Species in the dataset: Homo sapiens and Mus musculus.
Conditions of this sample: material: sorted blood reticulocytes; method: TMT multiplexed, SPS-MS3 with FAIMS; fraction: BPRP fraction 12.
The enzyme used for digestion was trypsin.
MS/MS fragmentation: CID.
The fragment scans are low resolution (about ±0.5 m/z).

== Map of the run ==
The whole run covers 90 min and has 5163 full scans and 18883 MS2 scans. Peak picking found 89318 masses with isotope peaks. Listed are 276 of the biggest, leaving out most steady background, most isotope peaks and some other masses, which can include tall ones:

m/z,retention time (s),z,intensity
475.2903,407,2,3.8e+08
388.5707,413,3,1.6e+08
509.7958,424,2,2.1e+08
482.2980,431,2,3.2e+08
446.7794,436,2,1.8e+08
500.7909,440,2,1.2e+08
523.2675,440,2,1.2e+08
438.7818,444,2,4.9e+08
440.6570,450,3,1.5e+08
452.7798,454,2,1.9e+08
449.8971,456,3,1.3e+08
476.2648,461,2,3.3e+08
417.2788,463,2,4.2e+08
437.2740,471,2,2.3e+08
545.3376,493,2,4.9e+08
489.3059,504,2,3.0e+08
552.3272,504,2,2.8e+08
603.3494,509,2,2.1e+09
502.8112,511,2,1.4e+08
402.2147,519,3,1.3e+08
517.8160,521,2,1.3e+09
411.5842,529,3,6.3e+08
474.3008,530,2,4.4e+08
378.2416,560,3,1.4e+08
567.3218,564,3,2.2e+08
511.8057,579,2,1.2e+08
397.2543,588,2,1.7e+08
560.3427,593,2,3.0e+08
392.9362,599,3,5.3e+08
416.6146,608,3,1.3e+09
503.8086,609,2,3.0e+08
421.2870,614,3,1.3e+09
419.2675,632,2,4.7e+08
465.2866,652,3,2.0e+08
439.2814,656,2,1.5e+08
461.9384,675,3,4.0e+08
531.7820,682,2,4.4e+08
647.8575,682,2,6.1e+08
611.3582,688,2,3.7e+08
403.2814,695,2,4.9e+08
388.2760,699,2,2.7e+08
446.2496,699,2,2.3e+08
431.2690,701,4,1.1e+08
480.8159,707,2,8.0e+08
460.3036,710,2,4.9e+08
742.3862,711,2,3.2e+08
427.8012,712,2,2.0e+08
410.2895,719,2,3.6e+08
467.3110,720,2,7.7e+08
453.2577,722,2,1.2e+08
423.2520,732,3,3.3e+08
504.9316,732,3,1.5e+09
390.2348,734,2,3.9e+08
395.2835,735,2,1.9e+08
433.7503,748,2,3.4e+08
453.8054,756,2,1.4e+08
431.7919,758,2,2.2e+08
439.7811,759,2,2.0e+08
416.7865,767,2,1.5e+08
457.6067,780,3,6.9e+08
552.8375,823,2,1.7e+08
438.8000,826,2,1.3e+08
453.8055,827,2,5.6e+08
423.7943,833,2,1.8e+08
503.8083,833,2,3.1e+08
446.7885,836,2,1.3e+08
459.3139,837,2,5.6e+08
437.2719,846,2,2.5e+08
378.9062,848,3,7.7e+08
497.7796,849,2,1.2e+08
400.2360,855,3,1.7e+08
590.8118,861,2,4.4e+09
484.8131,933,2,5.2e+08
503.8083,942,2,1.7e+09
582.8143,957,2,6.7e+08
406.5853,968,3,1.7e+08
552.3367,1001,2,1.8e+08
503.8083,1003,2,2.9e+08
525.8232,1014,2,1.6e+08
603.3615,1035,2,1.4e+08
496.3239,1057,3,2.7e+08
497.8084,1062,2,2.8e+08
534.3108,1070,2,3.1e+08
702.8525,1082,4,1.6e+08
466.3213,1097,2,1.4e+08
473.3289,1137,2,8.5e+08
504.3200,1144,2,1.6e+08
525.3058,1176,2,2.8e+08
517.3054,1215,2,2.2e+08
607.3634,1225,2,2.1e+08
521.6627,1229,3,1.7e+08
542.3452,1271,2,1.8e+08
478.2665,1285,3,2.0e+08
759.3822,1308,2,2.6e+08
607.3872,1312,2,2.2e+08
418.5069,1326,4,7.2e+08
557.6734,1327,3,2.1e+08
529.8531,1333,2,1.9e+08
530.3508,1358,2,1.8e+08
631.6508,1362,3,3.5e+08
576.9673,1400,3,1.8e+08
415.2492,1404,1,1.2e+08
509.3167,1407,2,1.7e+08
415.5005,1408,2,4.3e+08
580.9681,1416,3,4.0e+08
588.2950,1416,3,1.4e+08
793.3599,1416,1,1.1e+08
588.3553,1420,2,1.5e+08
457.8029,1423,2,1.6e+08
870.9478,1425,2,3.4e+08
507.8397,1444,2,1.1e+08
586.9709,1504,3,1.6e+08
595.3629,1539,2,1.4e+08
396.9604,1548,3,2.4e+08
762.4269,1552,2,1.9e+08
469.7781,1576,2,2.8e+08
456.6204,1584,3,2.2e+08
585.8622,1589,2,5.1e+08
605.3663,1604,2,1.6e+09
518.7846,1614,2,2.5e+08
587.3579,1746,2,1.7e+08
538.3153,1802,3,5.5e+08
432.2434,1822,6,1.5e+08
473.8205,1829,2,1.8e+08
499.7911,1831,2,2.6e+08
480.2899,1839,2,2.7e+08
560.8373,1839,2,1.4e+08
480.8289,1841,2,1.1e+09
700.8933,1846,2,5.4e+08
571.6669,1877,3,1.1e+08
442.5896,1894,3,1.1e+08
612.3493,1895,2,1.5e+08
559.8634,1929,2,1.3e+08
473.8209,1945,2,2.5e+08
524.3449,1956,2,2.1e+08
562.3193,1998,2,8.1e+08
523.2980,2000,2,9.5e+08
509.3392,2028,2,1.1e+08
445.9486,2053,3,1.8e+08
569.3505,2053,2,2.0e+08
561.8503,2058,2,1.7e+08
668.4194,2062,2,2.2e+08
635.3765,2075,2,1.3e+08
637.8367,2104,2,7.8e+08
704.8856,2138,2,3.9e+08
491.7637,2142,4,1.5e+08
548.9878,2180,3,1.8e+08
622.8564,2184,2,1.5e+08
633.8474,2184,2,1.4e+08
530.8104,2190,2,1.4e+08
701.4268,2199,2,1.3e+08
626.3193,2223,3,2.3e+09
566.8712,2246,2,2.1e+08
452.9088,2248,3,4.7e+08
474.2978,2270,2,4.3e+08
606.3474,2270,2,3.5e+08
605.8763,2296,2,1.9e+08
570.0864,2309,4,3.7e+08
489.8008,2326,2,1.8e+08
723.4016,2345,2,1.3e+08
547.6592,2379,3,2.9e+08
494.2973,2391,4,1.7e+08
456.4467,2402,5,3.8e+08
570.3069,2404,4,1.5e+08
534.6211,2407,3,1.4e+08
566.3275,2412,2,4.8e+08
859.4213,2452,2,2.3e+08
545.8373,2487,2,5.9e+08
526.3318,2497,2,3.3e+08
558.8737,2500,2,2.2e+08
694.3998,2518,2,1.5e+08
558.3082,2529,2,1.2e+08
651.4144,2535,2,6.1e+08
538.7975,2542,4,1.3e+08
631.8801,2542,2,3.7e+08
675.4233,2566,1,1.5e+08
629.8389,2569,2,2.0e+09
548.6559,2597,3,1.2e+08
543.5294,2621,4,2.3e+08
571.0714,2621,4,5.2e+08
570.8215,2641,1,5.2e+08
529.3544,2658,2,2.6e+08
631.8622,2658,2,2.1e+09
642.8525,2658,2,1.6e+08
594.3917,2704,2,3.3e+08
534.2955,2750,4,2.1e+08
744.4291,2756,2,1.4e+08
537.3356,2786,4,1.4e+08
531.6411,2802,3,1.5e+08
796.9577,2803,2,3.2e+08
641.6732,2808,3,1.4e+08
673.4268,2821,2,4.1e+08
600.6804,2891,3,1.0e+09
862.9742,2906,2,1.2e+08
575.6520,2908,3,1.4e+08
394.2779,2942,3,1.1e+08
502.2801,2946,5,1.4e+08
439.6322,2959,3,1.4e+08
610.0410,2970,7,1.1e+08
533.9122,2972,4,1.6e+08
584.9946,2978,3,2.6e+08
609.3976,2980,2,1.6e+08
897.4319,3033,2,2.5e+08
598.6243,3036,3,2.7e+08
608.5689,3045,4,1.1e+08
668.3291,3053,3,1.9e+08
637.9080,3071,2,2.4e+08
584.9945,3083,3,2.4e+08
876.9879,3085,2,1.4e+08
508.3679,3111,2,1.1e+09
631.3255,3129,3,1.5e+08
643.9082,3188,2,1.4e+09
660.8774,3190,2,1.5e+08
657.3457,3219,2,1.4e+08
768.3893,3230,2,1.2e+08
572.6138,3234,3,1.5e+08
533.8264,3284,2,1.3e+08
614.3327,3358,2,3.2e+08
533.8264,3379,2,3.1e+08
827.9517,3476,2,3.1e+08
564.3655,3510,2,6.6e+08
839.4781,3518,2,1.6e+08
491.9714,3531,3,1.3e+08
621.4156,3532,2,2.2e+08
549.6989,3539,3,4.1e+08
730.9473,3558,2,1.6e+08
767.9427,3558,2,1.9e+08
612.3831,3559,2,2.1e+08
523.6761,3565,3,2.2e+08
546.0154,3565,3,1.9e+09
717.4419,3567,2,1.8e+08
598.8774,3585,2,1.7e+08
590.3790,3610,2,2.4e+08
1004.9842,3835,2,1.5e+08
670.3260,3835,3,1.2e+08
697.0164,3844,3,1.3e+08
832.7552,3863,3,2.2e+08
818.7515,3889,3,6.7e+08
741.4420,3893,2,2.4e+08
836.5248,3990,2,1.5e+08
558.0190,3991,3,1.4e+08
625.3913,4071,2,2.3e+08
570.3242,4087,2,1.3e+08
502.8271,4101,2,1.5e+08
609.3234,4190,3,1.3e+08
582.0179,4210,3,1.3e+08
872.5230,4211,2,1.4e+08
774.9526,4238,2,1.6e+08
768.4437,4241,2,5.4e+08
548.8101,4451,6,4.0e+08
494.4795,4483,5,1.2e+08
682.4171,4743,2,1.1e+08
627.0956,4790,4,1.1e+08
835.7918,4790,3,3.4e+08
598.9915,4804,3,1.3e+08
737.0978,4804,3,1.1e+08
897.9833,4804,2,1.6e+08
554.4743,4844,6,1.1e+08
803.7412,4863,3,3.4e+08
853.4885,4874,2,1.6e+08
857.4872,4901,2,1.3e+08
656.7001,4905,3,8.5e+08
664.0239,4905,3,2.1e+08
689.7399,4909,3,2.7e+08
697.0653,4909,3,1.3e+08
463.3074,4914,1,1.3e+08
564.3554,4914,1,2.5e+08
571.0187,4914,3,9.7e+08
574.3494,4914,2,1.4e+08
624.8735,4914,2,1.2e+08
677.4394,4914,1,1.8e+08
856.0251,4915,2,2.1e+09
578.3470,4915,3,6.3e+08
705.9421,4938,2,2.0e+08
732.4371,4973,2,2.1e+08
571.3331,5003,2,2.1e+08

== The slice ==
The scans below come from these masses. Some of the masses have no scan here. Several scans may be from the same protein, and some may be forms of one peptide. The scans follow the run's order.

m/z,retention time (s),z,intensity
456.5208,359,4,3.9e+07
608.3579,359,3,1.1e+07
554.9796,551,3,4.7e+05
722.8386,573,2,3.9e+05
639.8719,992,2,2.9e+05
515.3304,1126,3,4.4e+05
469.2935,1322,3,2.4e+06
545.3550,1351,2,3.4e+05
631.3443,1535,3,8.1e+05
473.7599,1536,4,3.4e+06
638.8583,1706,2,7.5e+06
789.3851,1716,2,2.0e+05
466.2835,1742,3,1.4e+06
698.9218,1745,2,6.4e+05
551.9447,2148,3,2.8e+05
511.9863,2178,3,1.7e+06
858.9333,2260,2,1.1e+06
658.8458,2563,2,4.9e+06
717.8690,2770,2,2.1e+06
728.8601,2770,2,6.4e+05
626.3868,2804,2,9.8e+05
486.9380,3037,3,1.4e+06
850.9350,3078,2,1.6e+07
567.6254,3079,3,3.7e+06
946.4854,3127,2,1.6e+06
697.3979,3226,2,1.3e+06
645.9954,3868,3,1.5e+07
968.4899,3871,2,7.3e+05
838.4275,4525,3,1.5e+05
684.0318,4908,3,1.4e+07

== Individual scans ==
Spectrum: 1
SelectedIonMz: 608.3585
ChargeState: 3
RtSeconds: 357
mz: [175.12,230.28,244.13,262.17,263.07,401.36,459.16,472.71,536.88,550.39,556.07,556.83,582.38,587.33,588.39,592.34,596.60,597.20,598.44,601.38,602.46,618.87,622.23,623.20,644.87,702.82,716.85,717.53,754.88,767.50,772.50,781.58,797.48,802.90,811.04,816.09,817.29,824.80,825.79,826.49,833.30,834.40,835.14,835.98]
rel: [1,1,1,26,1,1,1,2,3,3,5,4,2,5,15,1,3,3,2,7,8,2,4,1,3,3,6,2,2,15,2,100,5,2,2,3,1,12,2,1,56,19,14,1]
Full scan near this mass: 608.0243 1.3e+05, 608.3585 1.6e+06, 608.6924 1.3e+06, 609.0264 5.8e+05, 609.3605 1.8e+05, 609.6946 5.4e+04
Fragment assignments: {"y2 +SR": 262.17, "y6": 622.23, "b1 +[TMT6plex]-K[TMT6plex]": 587.33, "b3 2+ +K[TMT6plex]Q": 536.88, "b4 2+ +E": 601.38, "b5 2+ +S": 644.87, "b7 2+ +SG": 716.85, "b8 2+ +E": 781.58, "b9 2+ +S": 824.80, "b8-H2O 2+": 772.50, "b9-H2O 2+": 816.09, "prec-H2O 3+": 602.46, "y6 isotope": 623.20}
Leading candidate: [TMT6plex]-K[TMT6plex]K[TMT6plex]QESSGESR
Probability: 99%
Protein: Eukaryotic translation initiation factor 3 subunit C (Eif3c, Q8R1B4)

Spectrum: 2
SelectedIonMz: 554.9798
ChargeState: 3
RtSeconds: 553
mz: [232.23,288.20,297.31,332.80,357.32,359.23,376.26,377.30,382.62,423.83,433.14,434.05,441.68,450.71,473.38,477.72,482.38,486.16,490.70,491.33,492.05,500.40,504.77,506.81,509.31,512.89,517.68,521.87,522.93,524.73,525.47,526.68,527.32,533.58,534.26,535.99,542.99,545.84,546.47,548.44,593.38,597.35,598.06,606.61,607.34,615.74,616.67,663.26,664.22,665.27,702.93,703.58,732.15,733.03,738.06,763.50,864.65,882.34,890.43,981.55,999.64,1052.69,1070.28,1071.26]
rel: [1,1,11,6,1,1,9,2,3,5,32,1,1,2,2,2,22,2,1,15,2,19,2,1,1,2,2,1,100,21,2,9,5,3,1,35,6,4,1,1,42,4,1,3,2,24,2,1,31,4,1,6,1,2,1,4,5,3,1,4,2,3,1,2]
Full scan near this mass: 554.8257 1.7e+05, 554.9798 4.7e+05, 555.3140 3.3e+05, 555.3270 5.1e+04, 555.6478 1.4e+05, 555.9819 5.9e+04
Fragment assignments: {"y1 +K[TMT6plex]": 376.26, "y3 +C[Carbamidomethyl]G": 593.38, "y3 2+": 297.31, "y4 +A": 664.22, "y4 2+": 332.80, "y5 +V": 763.50, "y5 2+": 382.62, "y6 +T": 864.65, "y8 2+ +PS": 524.73, "y9 2+ +K[TMT6plex]": 703.58, "b6 2+": 450.71, "b7 2+ +V": 500.40, "b8 2+ +A": 535.99, "b9 2+ +C[Carbamidomethyl]": 615.74, "y6-H2O 2+": 423.83, "b3-H2O": 597.35, "b7-H2O": 981.55, "b7-H2O 2+": 491.33, "b8-H2O": 1052.69, "b8-H2O 2+": 526.68, "y6 2+ or y2": 433.14, "y1 isotope": 377.30, "y4 isotope": 665.27}
Leading candidate: EQK[TMT6plex]PSTVAC[Carbamidomethyl]GK[TMT6plex]
Probability: 99%
Protein: La-related protein 4B (Larp4b, Q6A0A2)

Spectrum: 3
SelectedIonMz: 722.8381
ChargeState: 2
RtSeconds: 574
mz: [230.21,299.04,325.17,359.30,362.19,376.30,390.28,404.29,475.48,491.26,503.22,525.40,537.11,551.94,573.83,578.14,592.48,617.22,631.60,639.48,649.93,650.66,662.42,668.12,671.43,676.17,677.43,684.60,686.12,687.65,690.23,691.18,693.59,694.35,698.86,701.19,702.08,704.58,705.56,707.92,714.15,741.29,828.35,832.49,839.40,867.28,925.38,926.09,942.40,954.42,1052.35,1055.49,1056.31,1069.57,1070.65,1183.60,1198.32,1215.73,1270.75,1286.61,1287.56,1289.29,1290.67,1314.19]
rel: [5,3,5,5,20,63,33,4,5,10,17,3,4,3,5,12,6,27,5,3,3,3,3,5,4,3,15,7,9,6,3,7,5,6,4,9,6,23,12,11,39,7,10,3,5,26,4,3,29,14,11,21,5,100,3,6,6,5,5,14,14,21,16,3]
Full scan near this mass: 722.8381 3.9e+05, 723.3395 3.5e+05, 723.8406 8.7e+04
Fragment assignments: {"y3 +NSR": 376.30, "y4 +D": 491.26, "y5 +S": 578.14, "y6 +Y": 741.29, "y7 +S": 828.35, "y8 +N": 942.40, "y9 +L": 1055.49, "b1 +[TMT6plex]-C[Carbamidomethyl]": 390.28, "b2 +L": 503.22, "b3 +N": 617.22, "b4 +S": 704.58, "b5 +Y": 867.28, "b6 +S": 954.42, "b7 +D": 1069.57, "b8 +N": 1183.60, "b9 +S": 1270.75, "y3-NH3": 359.30, "y8-NH3": 925.38, "b7-NH3": 1052.35, "a1": 362.19, "a2": 475.48, "a5": 839.40, "prec-H2O 2+": 714.15, "b4 isotope": 705.56, "y9 isotope": 1056.31, "b7 isotope": 1070.65}
Leading candidate: [TMT6plex]-C[Carbamidomethyl]LNSYSDNSR
Probability: 99%
Protein: Trafficking protein particle complex 8 (Trappc8, A0A286YCX6)

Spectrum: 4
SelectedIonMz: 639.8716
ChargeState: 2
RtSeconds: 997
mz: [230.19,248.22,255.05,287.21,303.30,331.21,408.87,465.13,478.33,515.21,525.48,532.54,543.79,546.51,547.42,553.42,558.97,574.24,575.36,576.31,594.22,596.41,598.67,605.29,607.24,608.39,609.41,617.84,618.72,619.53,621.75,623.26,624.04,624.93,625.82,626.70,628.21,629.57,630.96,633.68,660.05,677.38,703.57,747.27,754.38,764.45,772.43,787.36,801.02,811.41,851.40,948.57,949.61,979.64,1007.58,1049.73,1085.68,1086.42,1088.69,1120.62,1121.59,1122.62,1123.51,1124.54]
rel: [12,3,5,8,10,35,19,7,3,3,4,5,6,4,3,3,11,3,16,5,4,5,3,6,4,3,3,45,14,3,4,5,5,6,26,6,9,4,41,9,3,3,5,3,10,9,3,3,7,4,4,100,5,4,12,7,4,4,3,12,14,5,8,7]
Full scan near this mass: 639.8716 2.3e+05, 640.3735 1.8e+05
Fragment assignments: {"y6": 596.41, "y8 +PA": 764.45, "y9 +S": 851.40, "y10 +P": 948.57, "b1 +[TMT6plex]-T": 331.21, "b3 +PS": 515.21, "b6 +PAA": 754.38, "b7 +G": 811.41, "b9 +PV": 1007.58, "a1": 303.30, "prec-H2O 2+": 630.96, "y10 isotope": 949.61}
Leading candidate: [TMT6plex]-TPSPAAGPVPR
Probability: 99%
Protein: Inactive phospholipase C-like protein 2 (Plcl2, Q8K394)

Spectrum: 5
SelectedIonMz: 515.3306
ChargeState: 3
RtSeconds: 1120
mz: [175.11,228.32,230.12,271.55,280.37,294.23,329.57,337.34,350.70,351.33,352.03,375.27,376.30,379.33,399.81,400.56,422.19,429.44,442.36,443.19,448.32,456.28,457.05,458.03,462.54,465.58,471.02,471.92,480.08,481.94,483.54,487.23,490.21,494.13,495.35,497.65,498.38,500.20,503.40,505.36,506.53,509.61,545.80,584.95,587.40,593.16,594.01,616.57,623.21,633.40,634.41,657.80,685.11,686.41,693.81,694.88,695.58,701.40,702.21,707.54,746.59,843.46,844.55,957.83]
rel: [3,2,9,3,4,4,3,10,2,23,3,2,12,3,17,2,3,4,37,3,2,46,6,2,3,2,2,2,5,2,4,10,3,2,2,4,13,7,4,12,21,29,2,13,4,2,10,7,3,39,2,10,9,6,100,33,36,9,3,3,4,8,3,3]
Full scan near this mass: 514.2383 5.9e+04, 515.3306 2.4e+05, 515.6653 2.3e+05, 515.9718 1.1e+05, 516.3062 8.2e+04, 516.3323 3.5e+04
Fragment assignments: {"y1 +K[TMT6plex]": 376.30, "y2 +E": 505.36, "y3 +Q": 633.40, "y4 +I": 746.59, "y5 +P": 843.46, "y5 2+": 422.19, "b1 +[TMT6plex]-K[TMT6plex]": 587.40, "b1 2+": 294.23, "b2 +N": 701.40, "b2 2+": 351.33, "b3 2+ +P": 399.81, "b4 2+ +I": 456.28, "b6 2+ +QE": 584.95, "prec-H2O 3+": 509.61, "y3 isotope": 634.41, "b2 isotope": 702.21, "y5 isotope": 844.55}
Leading candidate: [TMT6plex]-K[TMT6plex]NPIQEK[TMT6plex]
Probability: 99%
Protein: Activating signal cointegrator 1 complex subunit 1 (Ascc1, Q9D8Z1)

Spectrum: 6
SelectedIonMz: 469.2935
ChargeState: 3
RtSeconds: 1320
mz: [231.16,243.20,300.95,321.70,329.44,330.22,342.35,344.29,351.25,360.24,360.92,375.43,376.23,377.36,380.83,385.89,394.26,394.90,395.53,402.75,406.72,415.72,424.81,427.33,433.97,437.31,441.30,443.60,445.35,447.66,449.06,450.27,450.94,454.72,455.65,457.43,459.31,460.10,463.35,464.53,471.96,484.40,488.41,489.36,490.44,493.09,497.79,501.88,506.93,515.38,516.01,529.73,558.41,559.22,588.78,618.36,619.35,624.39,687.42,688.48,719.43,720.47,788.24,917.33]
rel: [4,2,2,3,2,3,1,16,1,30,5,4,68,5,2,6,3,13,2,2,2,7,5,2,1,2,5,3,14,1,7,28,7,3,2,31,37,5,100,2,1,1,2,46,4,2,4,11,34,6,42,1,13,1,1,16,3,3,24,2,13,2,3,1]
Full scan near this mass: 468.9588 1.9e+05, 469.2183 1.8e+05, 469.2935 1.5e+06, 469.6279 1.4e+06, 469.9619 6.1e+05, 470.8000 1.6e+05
Fragment assignments: {"y1 +K[TMT6plex]": 376.23, "y2 +I": 489.36, "y3 +E": 618.36, "y4 +T": 719.43, "y4 2+": 360.24, "y5 2+ +E": 424.81, "b2 +SK[TMT6plex]": 445.35, "b3 +I": 558.41, "b4 +E": 687.42, "b4 2+": 344.29, "b5 2+ +T": 394.90, "b6 2+ +E": 459.31, "b7 2+ +I": 516.01, "b2-H2O": 427.33, "b6-H2O 2+": 450.27, "b7-H2O 2+": 506.93, "prec-H2O 3+": 463.35, "y1 isotope": 377.36, "y2 isotope": 490.44, "b3 isotope": 559.22, "y3 isotope": 619.35, "b4 isotope": 688.48, "y4 isotope": 720.47}
Leading candidate: SK[TMT6plex]IETEIK[TMT6plex]
Probability: 50%
Runners-up: SK[TMT6plex]IETELK[TMT6plex], 50%
I/L variants: identical fragment masses.
Protein: Calcyclin-binding protein (Cacybp, Q9CXW3)

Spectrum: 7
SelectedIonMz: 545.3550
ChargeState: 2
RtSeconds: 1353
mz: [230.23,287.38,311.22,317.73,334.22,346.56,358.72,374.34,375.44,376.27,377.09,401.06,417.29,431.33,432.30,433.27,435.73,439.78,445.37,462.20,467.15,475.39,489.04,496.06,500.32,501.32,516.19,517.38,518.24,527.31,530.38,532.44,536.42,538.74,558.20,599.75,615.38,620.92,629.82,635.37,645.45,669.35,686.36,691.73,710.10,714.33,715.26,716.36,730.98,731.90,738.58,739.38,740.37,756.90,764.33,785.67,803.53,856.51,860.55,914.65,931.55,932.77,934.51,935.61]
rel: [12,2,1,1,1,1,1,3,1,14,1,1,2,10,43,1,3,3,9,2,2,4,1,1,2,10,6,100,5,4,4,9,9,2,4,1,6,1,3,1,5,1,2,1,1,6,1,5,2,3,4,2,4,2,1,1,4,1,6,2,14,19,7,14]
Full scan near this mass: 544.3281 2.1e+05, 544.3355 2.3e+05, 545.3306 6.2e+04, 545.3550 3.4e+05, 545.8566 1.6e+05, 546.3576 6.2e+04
Fragment assignments: {"y1 +K[TMT6plex]": 376.27, "y2 +V": 475.39, "y3 +G": 532.44, "y4 +L": 645.45, "y5 +A": 716.36, "y6 +S": 803.53, "b2 +[TMT6plex]-GS": 374.34, "b3 +A": 445.37, "b4 +L": 558.20, "b5 +G": 615.38, "b6 +V": 714.33, "a3": 417.29, "a4": 530.38, "prec-H2O 2+": 536.42, "b2 isotope": 375.44, "y1 isotope": 377.09, "b6 isotope": 715.26}
Leading candidate: [TMT6plex]-GSALGVK[TMT6plex]
Probability: 99%
Protein: Tudor domain-containing protein 7 (Tdrd7, Q8K1H1)

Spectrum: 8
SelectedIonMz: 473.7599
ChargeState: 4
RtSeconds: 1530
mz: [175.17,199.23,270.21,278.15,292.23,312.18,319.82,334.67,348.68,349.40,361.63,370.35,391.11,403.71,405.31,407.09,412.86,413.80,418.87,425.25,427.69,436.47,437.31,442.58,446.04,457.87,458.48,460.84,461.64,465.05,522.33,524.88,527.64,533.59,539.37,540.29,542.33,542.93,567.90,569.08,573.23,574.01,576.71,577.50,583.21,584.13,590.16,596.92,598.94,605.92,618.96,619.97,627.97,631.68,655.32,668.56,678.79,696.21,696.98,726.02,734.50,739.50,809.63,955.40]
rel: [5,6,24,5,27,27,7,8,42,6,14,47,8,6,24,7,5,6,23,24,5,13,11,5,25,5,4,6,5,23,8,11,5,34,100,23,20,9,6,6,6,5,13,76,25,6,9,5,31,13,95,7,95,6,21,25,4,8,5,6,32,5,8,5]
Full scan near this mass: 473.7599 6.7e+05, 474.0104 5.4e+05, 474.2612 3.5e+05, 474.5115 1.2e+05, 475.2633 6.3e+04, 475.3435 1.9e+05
Fragment assignments: {"y1 +R": 175.17, "y2 +H": 312.18, "y3 +L": 425.25, "y4 +N": 539.37, "y4 2+": 270.21, "y6 +TV": 739.50, "y6 2+": 370.35, "y7 2+ +D": 427.69, "y8 +T": 955.40, "y9 2+ +Q": 542.33, "y10 2+ +I": 598.94, "y11 2+ +L": 655.32, "b2 +[TMT6plex]-SE": 446.04, "b3 +H": 583.21, "b3 2+": 292.23, "b4 +L": 696.21, "b4 2+": 348.68, "b5 +I": 809.63, "b5 2+": 405.31, "b8 2+ +QTD": 577.50, "b9 2+ +T": 627.97, "b11 2+ +VN": 734.50, "y4-NH3": 522.33, "y7-H2O 2+": 418.87, "b9-H2O 2+": 618.96, "y4 isotope": 540.29, "b3 isotope": 584.13}
Leading candidate: [TMT6plex]-SEHLIQTDTVNLHR
Probability: 99%
Protein: Ras-related protein Rab-9A (Rab9a, Q9R0M6)

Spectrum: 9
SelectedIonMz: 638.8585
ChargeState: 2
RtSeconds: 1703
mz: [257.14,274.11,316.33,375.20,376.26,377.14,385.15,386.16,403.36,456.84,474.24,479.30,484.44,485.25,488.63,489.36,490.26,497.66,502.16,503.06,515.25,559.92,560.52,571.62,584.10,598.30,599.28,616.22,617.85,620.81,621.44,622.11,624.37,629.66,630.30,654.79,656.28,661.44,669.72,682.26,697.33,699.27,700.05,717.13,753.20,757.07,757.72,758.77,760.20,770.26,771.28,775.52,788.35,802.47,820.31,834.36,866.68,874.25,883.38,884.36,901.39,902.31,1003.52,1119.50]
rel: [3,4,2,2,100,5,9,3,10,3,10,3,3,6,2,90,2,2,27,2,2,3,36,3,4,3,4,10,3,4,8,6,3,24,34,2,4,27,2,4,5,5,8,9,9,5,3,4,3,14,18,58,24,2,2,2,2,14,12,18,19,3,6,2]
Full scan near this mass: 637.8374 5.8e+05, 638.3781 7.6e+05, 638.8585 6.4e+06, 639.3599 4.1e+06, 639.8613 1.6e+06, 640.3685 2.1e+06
Fragment assignments: {"y1 +K[TMT6plex]": 376.26, "y2 +I": 489.36, "y3 +A": 560.52, "y4 +T": 661.44, "y5 +N": 775.52, "y7 +EV": 1003.52, "b2 +WS": 274.11, "b4 +EV": 502.16, "b5 +N": 616.22, "b7 +TA": 788.35, "b8 +I": 901.39, "b3-H2O": 385.15, "b5-H2O": 598.30, "b5-NH3": 599.28, "b6-H2O": 699.27, "b7-H2O": 770.26, "b7-NH3": 771.28, "b8-H2O": 883.38, "b8-NH3": 884.36, "a3": 375.20, "a4": 474.24, "prec-H2O 2+": 630.30, "y1 isotope": 377.14, "y2 isotope": 490.26, "b4 isotope": 503.06, "b8 isotope": 902.31}
Leading candidate: WSEVNTAIK[TMT6plex]
Probability: 99%
Protein: Ribose-5-phosphate isomerase (Rpia, P47968)

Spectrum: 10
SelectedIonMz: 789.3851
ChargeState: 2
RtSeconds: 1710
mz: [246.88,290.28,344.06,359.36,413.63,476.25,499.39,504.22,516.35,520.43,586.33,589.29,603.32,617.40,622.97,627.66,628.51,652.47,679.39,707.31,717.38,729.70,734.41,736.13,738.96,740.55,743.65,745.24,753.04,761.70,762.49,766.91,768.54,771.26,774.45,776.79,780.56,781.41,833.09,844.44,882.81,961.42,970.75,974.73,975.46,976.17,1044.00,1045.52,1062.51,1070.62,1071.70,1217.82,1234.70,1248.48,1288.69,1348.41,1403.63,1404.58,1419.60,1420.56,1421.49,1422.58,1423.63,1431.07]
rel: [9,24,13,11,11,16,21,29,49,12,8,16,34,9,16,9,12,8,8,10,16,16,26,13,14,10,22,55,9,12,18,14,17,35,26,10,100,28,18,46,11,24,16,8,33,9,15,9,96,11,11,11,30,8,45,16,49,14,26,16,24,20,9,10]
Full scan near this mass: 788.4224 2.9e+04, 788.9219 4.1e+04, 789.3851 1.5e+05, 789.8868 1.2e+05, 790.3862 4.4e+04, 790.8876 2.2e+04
Fragment assignments: {"y2 +DR": 290.28, "y4 +PE": 516.35, "y5 +S": 603.32, "y6 +M": 734.41, "y8 +QV": 961.42, "y10 +C[Carbamidomethyl]L": 1234.70, "b1 +[TMT6plex]-N": 344.06, "b2 +C[Carbamidomethyl]": 504.22, "b3 +L": 617.40, "b4 +Q": 745.24, "b5 +V": 844.44, "b6 +M": 975.46, "b7 +S": 1062.51, "b9 +PE": 1288.69, "b10 +D": 1403.63, "b7-NH3": 1045.52, "a2": 476.25, "a3": 589.29, "a4": 717.38, "prec-H2O 2+": 780.56, "b10 isotope": 1404.58}
Leading candidate: [TMT6plex]-NC[Carbamidomethyl]LQVMSPEDR
Probability: 99%
Protein: Rab9 effector protein with kelch motifs (Rabepk, Q8VCH5)

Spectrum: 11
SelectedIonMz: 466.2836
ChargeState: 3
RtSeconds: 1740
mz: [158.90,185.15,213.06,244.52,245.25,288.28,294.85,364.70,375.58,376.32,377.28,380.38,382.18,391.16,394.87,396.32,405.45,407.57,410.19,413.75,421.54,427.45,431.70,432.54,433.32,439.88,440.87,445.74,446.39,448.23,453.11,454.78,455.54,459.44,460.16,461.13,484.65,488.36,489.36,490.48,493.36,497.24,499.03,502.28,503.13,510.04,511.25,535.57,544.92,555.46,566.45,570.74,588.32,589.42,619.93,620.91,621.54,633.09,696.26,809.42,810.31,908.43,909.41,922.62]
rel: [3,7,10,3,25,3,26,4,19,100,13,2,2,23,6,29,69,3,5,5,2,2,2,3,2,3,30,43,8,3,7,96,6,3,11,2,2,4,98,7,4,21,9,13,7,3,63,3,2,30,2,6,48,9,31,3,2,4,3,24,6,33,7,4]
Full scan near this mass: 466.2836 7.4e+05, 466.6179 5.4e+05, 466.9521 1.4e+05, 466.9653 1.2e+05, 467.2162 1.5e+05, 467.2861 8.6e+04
Fragment assignments: {"y1 +K[TMT6plex]": 376.32, "y2 +I": 489.36, "y2 2+": 245.25, "y3 +V": 588.32, "y3 2+": 294.85, "y6 2+ +HAV": 448.23, "y7 2+ +T": 499.03, "y8 2+ +I": 555.46, "y9 2+ +E": 619.93, "b5": 502.28, "b8 +HAV": 809.42, "b8 2+": 405.45, "b9 +V": 908.43, "b9 2+": 454.78, "b10 2+ +I": 511.25, "b8-H2O 2+": 396.32, "b9-H2O 2+": 445.74, "y1 isotope": 377.28, "y2 isotope": 490.48, "y3 isotope": 589.42, "b8 isotope": 810.31, "b9 isotope": 909.41}
Leading candidate: GTEITHAVVIK[TMT6plex]
Probability: 99%
Protein: Eukaryotic translation initiation factor 3 subunit C (Eif3c, Q8R1B4) (or a close relative)

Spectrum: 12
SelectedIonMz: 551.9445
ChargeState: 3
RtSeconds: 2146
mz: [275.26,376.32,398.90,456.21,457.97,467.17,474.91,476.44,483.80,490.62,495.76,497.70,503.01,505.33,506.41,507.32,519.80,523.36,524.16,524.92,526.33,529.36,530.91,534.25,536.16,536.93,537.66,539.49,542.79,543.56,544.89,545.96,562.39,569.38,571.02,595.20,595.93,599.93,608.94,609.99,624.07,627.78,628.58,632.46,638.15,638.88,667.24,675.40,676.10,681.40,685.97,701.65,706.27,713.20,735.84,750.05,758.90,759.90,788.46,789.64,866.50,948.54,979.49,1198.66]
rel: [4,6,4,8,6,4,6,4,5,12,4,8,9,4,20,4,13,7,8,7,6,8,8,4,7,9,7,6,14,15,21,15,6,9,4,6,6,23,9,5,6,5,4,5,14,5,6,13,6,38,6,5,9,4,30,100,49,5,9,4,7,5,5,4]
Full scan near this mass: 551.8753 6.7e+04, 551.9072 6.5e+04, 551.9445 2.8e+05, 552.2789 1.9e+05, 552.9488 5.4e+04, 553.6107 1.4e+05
Fragment assignments: {"y3 +YHH": 456.21, "y4 +I": 569.38, "y5 +H": 706.27, "y6 +C[Carbamidomethyl]": 866.50, "y7 +L": 979.49, "y7 2+": 490.62, "b3 +[TMT6plex]-TC[Carbamidomethyl]A": 562.39, "b4 +I": 675.40, "b5 +L": 788.46, "b6 +C[Carbamidomethyl]": 948.54, "b6 2+": 474.91, "b7 2+ +H": 543.56, "b8 +I": 1198.66, "b8 2+": 599.93, "b9 2+ +Y": 681.40, "b10 2+ +H": 750.05, "b5 isotope": 789.64}
Leading candidate: [TMT6plex]-TC[Carbamidomethyl]AILC[Carbamidomethyl]HIYHH
Probability: 99%
Protein: Eukaryotic translation initiation factor 3 subunit C (Eif3c, Q8R1B4) (or a close relative)

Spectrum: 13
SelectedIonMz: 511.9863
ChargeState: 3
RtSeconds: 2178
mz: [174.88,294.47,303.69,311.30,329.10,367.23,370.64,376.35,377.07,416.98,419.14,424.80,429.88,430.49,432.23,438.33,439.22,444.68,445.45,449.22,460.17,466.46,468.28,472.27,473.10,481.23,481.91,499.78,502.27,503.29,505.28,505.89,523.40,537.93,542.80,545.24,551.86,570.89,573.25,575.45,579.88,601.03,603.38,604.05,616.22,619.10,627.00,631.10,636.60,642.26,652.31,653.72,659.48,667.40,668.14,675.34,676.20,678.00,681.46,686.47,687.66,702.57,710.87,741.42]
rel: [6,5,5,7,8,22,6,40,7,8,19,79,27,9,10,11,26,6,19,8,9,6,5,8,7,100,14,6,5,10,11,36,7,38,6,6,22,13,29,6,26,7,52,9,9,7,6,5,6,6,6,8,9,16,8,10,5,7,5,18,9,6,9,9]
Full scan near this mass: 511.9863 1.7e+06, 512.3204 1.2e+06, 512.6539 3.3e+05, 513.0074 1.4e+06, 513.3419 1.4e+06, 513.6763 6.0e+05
Fragment assignments: {"y1 +K[TMT6plex]": 376.35, "y3 2+ +DK[TMT6plex]": 424.80, "y4 2+ +L": 481.23, "y5 2+ +I": 537.93, "y6 2+ +M": 603.38, "y7 2+ +Q": 667.40, "y7 3+": 445.45, "y8 2+ +S": 710.87, "b3 +LSQ": 329.10, "b4 +M": 460.17, "b5 +I": 573.25, "b6 +L": 686.47, "b8 2+ +DK[TMT6plex]": 579.88, "b3-H2O": 311.30, "b8-H2O 2+": 570.89, "prec-H2O 3+": 505.89, "b6 isotope": 687.66}
Leading candidate: LSQMILDK[TMT6plex]K[TMT6plex]
Probability: 99%
Protein: 26S proteasome non-ATPase regulatory subunit 11 (Psmd11, Q8BG32)

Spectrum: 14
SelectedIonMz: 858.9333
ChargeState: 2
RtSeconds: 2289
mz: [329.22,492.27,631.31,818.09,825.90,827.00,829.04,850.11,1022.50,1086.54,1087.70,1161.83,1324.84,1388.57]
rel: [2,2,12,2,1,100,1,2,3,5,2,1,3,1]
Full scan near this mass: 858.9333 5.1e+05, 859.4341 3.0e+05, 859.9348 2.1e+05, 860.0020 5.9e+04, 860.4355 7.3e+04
Fragment assignments: {"y6": 631.31, "y12": 1388.57, "b1 +[TMT6plex]-V": 329.22, "b2 +Y": 492.27, "b7": 1086.54, "b7 isotope": 1087.70}
Leading candidate: [TMT6plex]-VYFGM[Oxidation]QDGSVNVR
Probability: 90%
Protein: Ribose-5-phosphate isomerase (Rpia, P47968)

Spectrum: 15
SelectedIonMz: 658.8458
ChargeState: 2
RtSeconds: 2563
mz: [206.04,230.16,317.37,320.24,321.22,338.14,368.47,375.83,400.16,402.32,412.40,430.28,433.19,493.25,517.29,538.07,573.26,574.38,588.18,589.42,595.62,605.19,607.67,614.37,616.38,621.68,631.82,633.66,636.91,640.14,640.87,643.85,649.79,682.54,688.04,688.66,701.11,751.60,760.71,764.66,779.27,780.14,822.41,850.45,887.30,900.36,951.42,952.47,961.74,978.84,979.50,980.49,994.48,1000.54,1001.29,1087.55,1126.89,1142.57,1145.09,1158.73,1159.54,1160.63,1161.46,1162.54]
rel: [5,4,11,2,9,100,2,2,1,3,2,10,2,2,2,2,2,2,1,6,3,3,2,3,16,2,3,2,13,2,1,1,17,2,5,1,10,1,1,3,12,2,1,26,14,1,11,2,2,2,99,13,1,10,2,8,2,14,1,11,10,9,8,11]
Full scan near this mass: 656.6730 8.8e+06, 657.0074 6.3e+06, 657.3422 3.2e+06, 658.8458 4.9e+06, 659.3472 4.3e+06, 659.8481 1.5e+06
Fragment assignments: {"y2 +YR": 338.14, "y6": 887.30, "y7 +L": 1000.54, "b1 +[TMT6plex]-S": 317.37, "b2 +L": 430.28, "b3 +W": 616.38, "b4 +Y": 779.27, "b5 +A": 850.45, "b6 +E": 979.50, "b7 +Y": 1142.57, "y2-H2O": 320.24, "y2-NH3": 321.22, "a2": 402.32, "prec-H2O 2+": 649.79, "b4 isotope": 780.14, "b6 isotope": 980.49}
Leading candidate: [TMT6plex]-SLWYAEYR
Probability: 99%
Protein: Elongation factor 1-gamma (Eef1g, Q9D8N0)

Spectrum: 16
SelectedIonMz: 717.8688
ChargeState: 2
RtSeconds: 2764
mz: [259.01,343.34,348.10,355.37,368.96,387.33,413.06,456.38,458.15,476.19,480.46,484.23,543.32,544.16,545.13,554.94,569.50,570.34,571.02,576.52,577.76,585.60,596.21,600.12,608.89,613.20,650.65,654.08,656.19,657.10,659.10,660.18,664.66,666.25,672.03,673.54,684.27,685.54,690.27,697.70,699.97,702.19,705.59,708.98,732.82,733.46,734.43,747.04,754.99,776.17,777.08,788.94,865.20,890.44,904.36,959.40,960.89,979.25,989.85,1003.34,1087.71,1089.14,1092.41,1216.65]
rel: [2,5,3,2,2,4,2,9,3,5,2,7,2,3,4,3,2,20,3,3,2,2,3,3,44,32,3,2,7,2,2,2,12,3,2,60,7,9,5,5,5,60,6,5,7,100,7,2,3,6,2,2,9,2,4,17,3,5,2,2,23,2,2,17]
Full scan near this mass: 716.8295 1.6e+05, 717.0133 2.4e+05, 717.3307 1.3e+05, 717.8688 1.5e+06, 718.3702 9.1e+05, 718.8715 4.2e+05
Fragment assignments: {"y3 +EEA": 348.10, "y4 +Q": 476.19, "y6 +PE": 702.19, "y7 +Y": 865.20, "y9 +LN": 1092.41, "b1 +[TMT6plex]-I": 343.34, "b2 +L": 456.38, "b3 +N": 570.34, "b4 +Y": 733.46, "b6 +PE": 959.40, "b7 +Q": 1087.71, "b8 +E": 1216.65, "y4-H2O": 458.15, "y6-H2O": 684.27, "prec-H2O 2+": 708.98, "b4 isotope": 734.43}
Leading candidate: [TMT6plex]-ILNYPEQEEA
Probability: 99%
Protein: E3 ubiquitin-protein ligase MARCHF5 (Marchf5, Q3KNM2)

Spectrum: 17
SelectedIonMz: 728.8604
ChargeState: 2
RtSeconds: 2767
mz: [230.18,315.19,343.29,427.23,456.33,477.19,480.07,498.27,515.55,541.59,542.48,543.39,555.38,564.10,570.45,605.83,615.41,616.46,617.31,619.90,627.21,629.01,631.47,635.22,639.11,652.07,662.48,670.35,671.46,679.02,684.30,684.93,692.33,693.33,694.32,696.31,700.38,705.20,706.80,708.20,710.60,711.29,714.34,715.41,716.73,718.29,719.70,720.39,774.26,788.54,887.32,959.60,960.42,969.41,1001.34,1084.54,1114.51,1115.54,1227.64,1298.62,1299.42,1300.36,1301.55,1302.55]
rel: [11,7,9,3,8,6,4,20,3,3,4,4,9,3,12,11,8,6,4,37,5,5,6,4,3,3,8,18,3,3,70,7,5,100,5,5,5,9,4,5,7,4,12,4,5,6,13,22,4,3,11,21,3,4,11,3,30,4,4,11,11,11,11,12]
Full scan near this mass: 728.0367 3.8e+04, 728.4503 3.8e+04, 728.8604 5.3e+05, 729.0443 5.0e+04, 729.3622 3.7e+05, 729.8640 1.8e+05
Compared with scan 16, the neutral mass is about 21.98 Da heavier. Shared peaks include scan 16's b1, b2, b3 and b6. Moved by the same mass: that scan's y4 to 498.27, y7 to 887.32, y9 to 1114.51.
Fragment assignments: {"y4": 498.27, "y5 +E": 627.21, "y7 +YP": 887.32, "y8 +N": 1001.34, "y9 +L": 1114.51, "b1 +[TMT6plex]-I": 343.29, "b2 +L": 456.33, "b3 +N": 570.45, "b6 +YPE": 959.60, "a3": 542.48, "prec-H2O 2+": 719.70, "b6 isotope": 960.42, "y9 isotope": 1115.54}
Leading candidate: [TMT6plex]-ILNYPEQEEA and a sodium ion in place of a proton (+21.982 Da), position not fixed by the fragments
Probability: 90%
Protein: E3 ubiquitin-protein ligase MARCHF5 (Marchf5, Q3KNM2)

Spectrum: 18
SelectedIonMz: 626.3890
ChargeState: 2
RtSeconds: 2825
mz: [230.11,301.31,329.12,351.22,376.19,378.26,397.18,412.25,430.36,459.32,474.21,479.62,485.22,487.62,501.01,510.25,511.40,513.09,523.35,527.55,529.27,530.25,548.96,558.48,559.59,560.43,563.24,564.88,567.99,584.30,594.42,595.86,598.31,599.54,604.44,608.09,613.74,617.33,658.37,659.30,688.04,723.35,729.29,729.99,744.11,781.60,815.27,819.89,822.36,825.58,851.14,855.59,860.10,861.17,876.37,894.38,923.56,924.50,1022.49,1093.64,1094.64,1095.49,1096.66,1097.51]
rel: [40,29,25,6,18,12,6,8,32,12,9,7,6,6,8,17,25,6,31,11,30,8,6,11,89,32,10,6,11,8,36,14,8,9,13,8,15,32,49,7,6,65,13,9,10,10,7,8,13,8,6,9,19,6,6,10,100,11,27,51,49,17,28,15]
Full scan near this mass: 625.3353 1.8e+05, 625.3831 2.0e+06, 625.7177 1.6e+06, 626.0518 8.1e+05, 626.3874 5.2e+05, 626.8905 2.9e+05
Fragment assignments: {"y1 +K[TMT6plex]": 376.19, "y2 +F": 523.35, "y3 +A": 594.42, "y4 +E": 723.35, "y5 +V": 822.36, "y6 +T": 923.56, "b1 +[TMT6plex]-V": 329.12, "b2 +T": 430.36, "b3 +V": 529.27, "b4 +E": 658.37, "b5 +A": 729.29, "b6 +F": 876.37, "b2-H2O": 412.25, "b3-H2O": 511.40, "a1": 301.31, "prec-H2O 2+": 617.33, "b3 isotope": 530.25, "b4 isotope": 659.30, "y6 isotope": 924.50}
Leading candidate: [TMT6plex]-VTVEAFK[TMT6plex]
Probability: 99%
Protein: Proteasome assembly chaperone 1 (Psmg1, Q9JK23)

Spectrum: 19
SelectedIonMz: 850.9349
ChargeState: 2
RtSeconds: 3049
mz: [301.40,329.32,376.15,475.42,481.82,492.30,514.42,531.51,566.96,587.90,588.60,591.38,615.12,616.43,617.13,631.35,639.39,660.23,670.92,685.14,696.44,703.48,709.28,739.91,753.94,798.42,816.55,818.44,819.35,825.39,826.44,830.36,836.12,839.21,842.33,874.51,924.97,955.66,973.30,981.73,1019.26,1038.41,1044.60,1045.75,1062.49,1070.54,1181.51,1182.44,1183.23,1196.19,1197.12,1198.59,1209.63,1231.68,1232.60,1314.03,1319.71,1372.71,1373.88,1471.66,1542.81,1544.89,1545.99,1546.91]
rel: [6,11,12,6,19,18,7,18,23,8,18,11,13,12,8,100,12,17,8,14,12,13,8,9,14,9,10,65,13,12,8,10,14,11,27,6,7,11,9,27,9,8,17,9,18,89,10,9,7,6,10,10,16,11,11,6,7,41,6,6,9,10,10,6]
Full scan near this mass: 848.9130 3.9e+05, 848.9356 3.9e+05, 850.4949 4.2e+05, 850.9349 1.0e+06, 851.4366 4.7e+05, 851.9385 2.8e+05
Against scan 14, this peptide measures about 16.00 Da lighter. Recurring here: that scan's b1, b2 and y6. Moved by the same mass: scan 14's b7 to 1070.54, y12 to 1372.71.
Fragment assignments: {"y6": 631.35, "y8 +QD": 874.51, "y10 +GM": 1062.49, "y11 +F": 1209.63, "y12 +Y": 1372.71, "b1 +[TMT6plex]-V": 329.32, "b2 +Y": 492.30, "b3 +F": 639.39, "b4 +G": 696.44, "b7 +MQD": 1070.54, "a1": 301.40, "y12 isotope": 1373.88}
Leading candidate: [TMT6plex]-VYFGMQDGSVNVR
Probability: 99%
Protein: Ribose-5-phosphate isomerase (Rpia, P47968)

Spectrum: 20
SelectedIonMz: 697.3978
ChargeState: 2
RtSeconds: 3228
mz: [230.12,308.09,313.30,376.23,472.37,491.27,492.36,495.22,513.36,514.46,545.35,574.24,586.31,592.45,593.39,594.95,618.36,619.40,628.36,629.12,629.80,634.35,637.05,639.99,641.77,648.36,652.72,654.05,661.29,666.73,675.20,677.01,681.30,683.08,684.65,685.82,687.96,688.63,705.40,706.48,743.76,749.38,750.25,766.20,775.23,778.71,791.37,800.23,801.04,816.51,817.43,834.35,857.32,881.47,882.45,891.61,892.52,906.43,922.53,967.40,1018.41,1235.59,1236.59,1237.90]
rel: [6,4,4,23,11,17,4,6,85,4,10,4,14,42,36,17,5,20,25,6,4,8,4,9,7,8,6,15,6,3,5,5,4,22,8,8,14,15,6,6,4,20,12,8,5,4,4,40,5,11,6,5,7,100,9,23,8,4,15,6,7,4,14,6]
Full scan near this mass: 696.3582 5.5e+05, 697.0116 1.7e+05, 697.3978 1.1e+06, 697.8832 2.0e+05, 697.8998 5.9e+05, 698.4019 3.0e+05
Fragment assignments: {"y1 +K[TMT6plex]": 376.23, "y2 +H": 513.36, "y3 +D": 628.36, "y5 +FF": 922.53, "b2 +[TMT6plex]-LE": 472.37, "b3 +F": 619.40, "b5 +FD": 881.47, "b6 +H": 1018.41, "prec-H2O 2+": 688.63, "y2 isotope": 514.46, "b5 isotope": 882.45}
Leading candidate: [TMT6plex]-LEFFDHK[TMT6plex]
Probability: 98%
Protein: Docking protein 1 (Dok1, P97465)

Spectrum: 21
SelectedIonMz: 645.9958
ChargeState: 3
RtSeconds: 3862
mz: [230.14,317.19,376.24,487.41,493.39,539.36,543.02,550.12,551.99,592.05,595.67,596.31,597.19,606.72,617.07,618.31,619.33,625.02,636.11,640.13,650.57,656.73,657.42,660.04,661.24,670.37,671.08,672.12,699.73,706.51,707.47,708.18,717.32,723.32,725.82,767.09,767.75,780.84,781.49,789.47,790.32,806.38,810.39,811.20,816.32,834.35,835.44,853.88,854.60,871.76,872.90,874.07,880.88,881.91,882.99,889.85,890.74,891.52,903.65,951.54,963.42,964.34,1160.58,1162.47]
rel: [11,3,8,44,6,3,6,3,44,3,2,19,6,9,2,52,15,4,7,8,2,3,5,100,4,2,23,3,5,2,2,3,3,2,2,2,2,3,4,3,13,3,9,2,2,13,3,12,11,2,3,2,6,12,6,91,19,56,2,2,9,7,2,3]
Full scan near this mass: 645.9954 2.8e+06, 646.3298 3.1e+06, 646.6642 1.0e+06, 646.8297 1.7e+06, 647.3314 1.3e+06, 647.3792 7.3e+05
Fragment assignments: {"y1 +K[TMT6plex]": 376.24, "y2 +Y": 539.36, "y3 +G": 596.31, "y6 2+ +ILE[Cation:Na]": 487.41, "y7 2+ +E": 551.99, "y9 2+ +SE": 660.04, "y10 2+ +D": 717.32, "y11 2+ +W": 810.39, "b1 +[TMT6plex]-S": 317.19, "b3 +WD": 618.31, "b5 +SE": 834.35, "b6 +E": 963.42, "b9 2+ +ILE[Cation:Na]": 671.08, "b11 2+ +GY": 780.84, "b5-H2O": 816.32, "a5": 806.38, "prec-H2O 3+": 640.13, "y3 isotope": 597.19, "b3 isotope": 619.33, "b5 isotope": 835.44, "b6 isotope": 964.34}
Leading candidate: [TMT6plex]-SWDSEEILEGYK[TMT6plex] plus a sodium ion in place of a proton (+21.982 Da), site not determined
Probability: 90%
Protein: Asparagine--tRNA ligase, cytoplasmic (Nars1, Q8BP47)

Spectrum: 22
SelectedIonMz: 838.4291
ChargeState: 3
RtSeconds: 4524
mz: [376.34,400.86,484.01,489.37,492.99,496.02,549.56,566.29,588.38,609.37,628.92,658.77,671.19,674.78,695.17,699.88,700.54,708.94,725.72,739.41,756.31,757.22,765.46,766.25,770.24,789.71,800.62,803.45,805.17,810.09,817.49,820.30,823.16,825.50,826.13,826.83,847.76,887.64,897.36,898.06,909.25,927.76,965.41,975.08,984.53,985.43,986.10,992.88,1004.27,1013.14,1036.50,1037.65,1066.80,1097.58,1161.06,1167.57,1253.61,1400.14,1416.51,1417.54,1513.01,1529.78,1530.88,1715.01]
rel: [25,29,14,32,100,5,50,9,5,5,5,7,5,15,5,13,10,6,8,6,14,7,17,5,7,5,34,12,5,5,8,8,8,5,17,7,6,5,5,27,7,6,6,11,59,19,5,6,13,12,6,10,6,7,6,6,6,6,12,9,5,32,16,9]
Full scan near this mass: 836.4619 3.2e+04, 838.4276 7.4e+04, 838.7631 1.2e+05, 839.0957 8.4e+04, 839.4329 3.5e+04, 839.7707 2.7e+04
Fragment assignments: {"y1 +K[TMT6plex]": 376.34, "y2 +L": 489.37, "y3 +V": 588.38, "y5 +PD": 800.62, "y5 2+": 400.86, "y6 +S": 887.64, "y7 +P": 984.53, "y7 2+": 492.99, "y8 +L": 1097.58, "y8 2+": 549.56, "y10 2+ +SY": 674.78, "y12 2+ +EE": 803.45, "b5": 566.29, "b9": 1037.65, "b11 +ES": 1253.61, "b12 +Y": 1416.51, "b12 2+": 708.94, "b13 +L": 1529.78, "b13 2+": 765.46, "b18 2+": 1013.14, "b12-H2O 2+": 699.88, "b13-H2O 2+": 756.31, "b18-H2O 2+": 1004.27, "y7 isotope": 985.43, "b12 isotope": 1417.54, "b13 isotope": 1530.88}
Leading candidate: LYTTSPNMEESYLPSPDVLK[TMT6plex]
Probability: 99%
Protein: Inactive phospholipase C-like protein 2 (Plcl2, Q8K394)

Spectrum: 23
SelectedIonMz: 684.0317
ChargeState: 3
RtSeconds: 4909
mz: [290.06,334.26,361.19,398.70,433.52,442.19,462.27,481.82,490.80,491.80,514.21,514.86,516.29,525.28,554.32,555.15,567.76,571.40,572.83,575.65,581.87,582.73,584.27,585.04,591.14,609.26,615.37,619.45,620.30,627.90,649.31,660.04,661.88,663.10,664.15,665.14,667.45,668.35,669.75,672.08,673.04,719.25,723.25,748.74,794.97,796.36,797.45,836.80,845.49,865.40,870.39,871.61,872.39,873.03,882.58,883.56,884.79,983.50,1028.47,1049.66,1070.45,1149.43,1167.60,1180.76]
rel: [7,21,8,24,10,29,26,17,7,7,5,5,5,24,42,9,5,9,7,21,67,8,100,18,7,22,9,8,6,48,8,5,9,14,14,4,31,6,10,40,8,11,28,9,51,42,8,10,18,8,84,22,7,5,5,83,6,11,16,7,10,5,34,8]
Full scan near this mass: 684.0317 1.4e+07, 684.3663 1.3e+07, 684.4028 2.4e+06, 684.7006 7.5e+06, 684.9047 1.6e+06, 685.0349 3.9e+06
Fragment assignments: {"y2 +DR": 290.06, "y3 +A": 361.19, "y4 +T": 462.27, "y5 +F": 609.26, "y6 +N": 723.25, "y7 +F": 870.39, "y8 +I": 983.50, "y9 +S": 1070.45, "y10 +P": 1167.60, "y10 2+": 584.27, "y11 2+ +S": 627.90, "y13 2+ +LE": 748.74, "y16 2+ +PGL": 882.58, "b4": 554.32, "b5 +L": 667.45, "b5 2+": 334.26, "b6 +E": 796.36, "b6 2+": 398.70, "b7 +S": 883.56, "b7 2+": 442.19, "b8 2+ +P": 490.80, "b10 +SI": 1180.76, "b13 2+ +FNF": 794.97, "b14 2+ +T": 845.49, "b5-H2O": 649.31, "b7-H2O": 865.40, "b8-H2O 2+": 481.82, "b9-H2O": 1049.66, "b9-H2O 2+": 525.28, "b10-H2O 2+": 581.87, "b4 isotope": 555.15, "b5 isotope": 668.35, "b6 isotope": 797.45}
Leading candidate: [TMT6plex]-GPGLLESPSIFNFTADR
Probability: 99%
Protein: La-related protein 4B (Larp4b, Q6A0A2)

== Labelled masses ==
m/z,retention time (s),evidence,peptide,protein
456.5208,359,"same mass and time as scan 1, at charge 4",[TMT6plex]-K[TMT6plex]K[TMT6plex]QESSGESR,Eif3c
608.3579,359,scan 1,[TMT6plex]-K[TMT6plex]K[TMT6plex]QESSGESR,Eif3c
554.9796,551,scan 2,EQK[TMT6plex]PSTVAC[Carbamidomethyl]GK[TMT6plex],Larp4b
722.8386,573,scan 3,[TMT6plex]-C[Carbamidomethyl]LNSYSDNSR,Trappc8
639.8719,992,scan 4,[TMT6plex]-TPSPAAGPVPR,Plcl2
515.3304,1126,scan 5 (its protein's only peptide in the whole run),[TMT6plex]-K[TMT6plex]NPIQEK[TMT6plex],Ascc1 (rests on one peptide)
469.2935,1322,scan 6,SK[TMT6plex]IETEIK[TMT6plex] (I or L uncertain),Cacybp
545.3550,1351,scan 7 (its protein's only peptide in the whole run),[TMT6plex]-GSALGVK[TMT6plex],Tdrd7 (rests on one peptide)
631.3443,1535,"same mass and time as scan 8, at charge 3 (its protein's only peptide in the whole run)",[TMT6plex]-SEHLIQTDTVNLHR,Rab9a (rests on one peptide)
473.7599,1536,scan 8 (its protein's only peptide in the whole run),[TMT6plex]-SEHLIQTDTVNLHR,Rab9a (rests on one peptide)
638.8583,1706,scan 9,WSEVNTAIK[TMT6plex],Rpia
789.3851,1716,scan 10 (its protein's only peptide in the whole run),[TMT6plex]-NC[Carbamidomethyl]LQVMSPEDR,Rabepk (rests on one peptide)
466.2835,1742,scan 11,GTEITHAVVIK[TMT6plex],Eif3c (or a close relative)
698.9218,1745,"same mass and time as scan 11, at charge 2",GTEITHAVVIK[TMT6plex],Eif3c (or a close relative)
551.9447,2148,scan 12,[TMT6plex]-TC[Carbamidomethyl]AILC[Carbamidomethyl]HIYHH,Eif3c (or a close relative)
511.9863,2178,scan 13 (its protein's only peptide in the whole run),LSQMILDK[TMT6plex]K[TMT6plex],Psmd11 (rests on one peptide)
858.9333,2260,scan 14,[TMT6plex]-VYFGM[Oxidation]QDGSVNVR,Rpia
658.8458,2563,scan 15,[TMT6plex]-SLWYAEYR,Eef1g
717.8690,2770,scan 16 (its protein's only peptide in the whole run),[TMT6plex]-ILNYPEQEEA,Marchf5 (rests on one peptide)
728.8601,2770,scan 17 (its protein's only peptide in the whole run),[TMT6plex]-ILNYPEQEEA with a sodium ion in place of a proton (+21.982 Da); the site is not settled,Marchf5 (rests on one peptide)
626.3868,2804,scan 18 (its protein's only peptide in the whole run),[TMT6plex]-VTVEAFK[TMT6plex],Psmg1 (rests on one peptide)
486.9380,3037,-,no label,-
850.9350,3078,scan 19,[TMT6plex]-VYFGMQDGSVNVR,Rpia
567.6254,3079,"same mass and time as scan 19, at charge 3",[TMT6plex]-VYFGMQDGSVNVR,Rpia
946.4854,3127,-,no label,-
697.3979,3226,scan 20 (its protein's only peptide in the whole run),[TMT6plex]-LEFFDHK[TMT6plex],Dok1 (rests on one peptide)
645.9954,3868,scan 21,[TMT6plex]-SWDSEEILEGYK[TMT6plex] with a sodium ion in place of a proton (+21.982 Da); the site is not settled,Nars1
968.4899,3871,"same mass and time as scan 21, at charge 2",[TMT6plex]-SWDSEEILEGYK[TMT6plex] + a sodium ion in place of a proton (+21.982 Da) (site open),Nars1
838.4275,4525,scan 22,LYTTSPNMEESYLPSPDVLK[TMT6plex],Plcl2
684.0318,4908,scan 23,[TMT6plex]-GPGLLESPSIFNFTADR,Larp4b

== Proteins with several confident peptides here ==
- Scans 1, 11 and 12: 3 peptides of Eukaryotic translation initiation factor 3 subunit C (Eif3c, Q8R1B4). These scans cover residues 199-208, 319-329 and 564-574 of its 911 residues. 2 of the peptides could also come from a close relative.
- Scans 2 and 23: 2 peptides of La-related protein 4B (Larp4b, Q6A0A2). These scans cover residues 430-446 and 674-684 of its 741 residues.
- Scans 4 and 22: 2 peptides of Inactive phospholipase C-like protein 2 (Plcl2, Q8K394). These scans cover residues 85-95 and 544-563 of its 1128 residues.
- Scans 9, 14 and 19: 2 peptides of Ribose-5-phosphate isomerase (Rpia, P47968). These scans cover residues 261-269 and 287-299 of its 303 residues.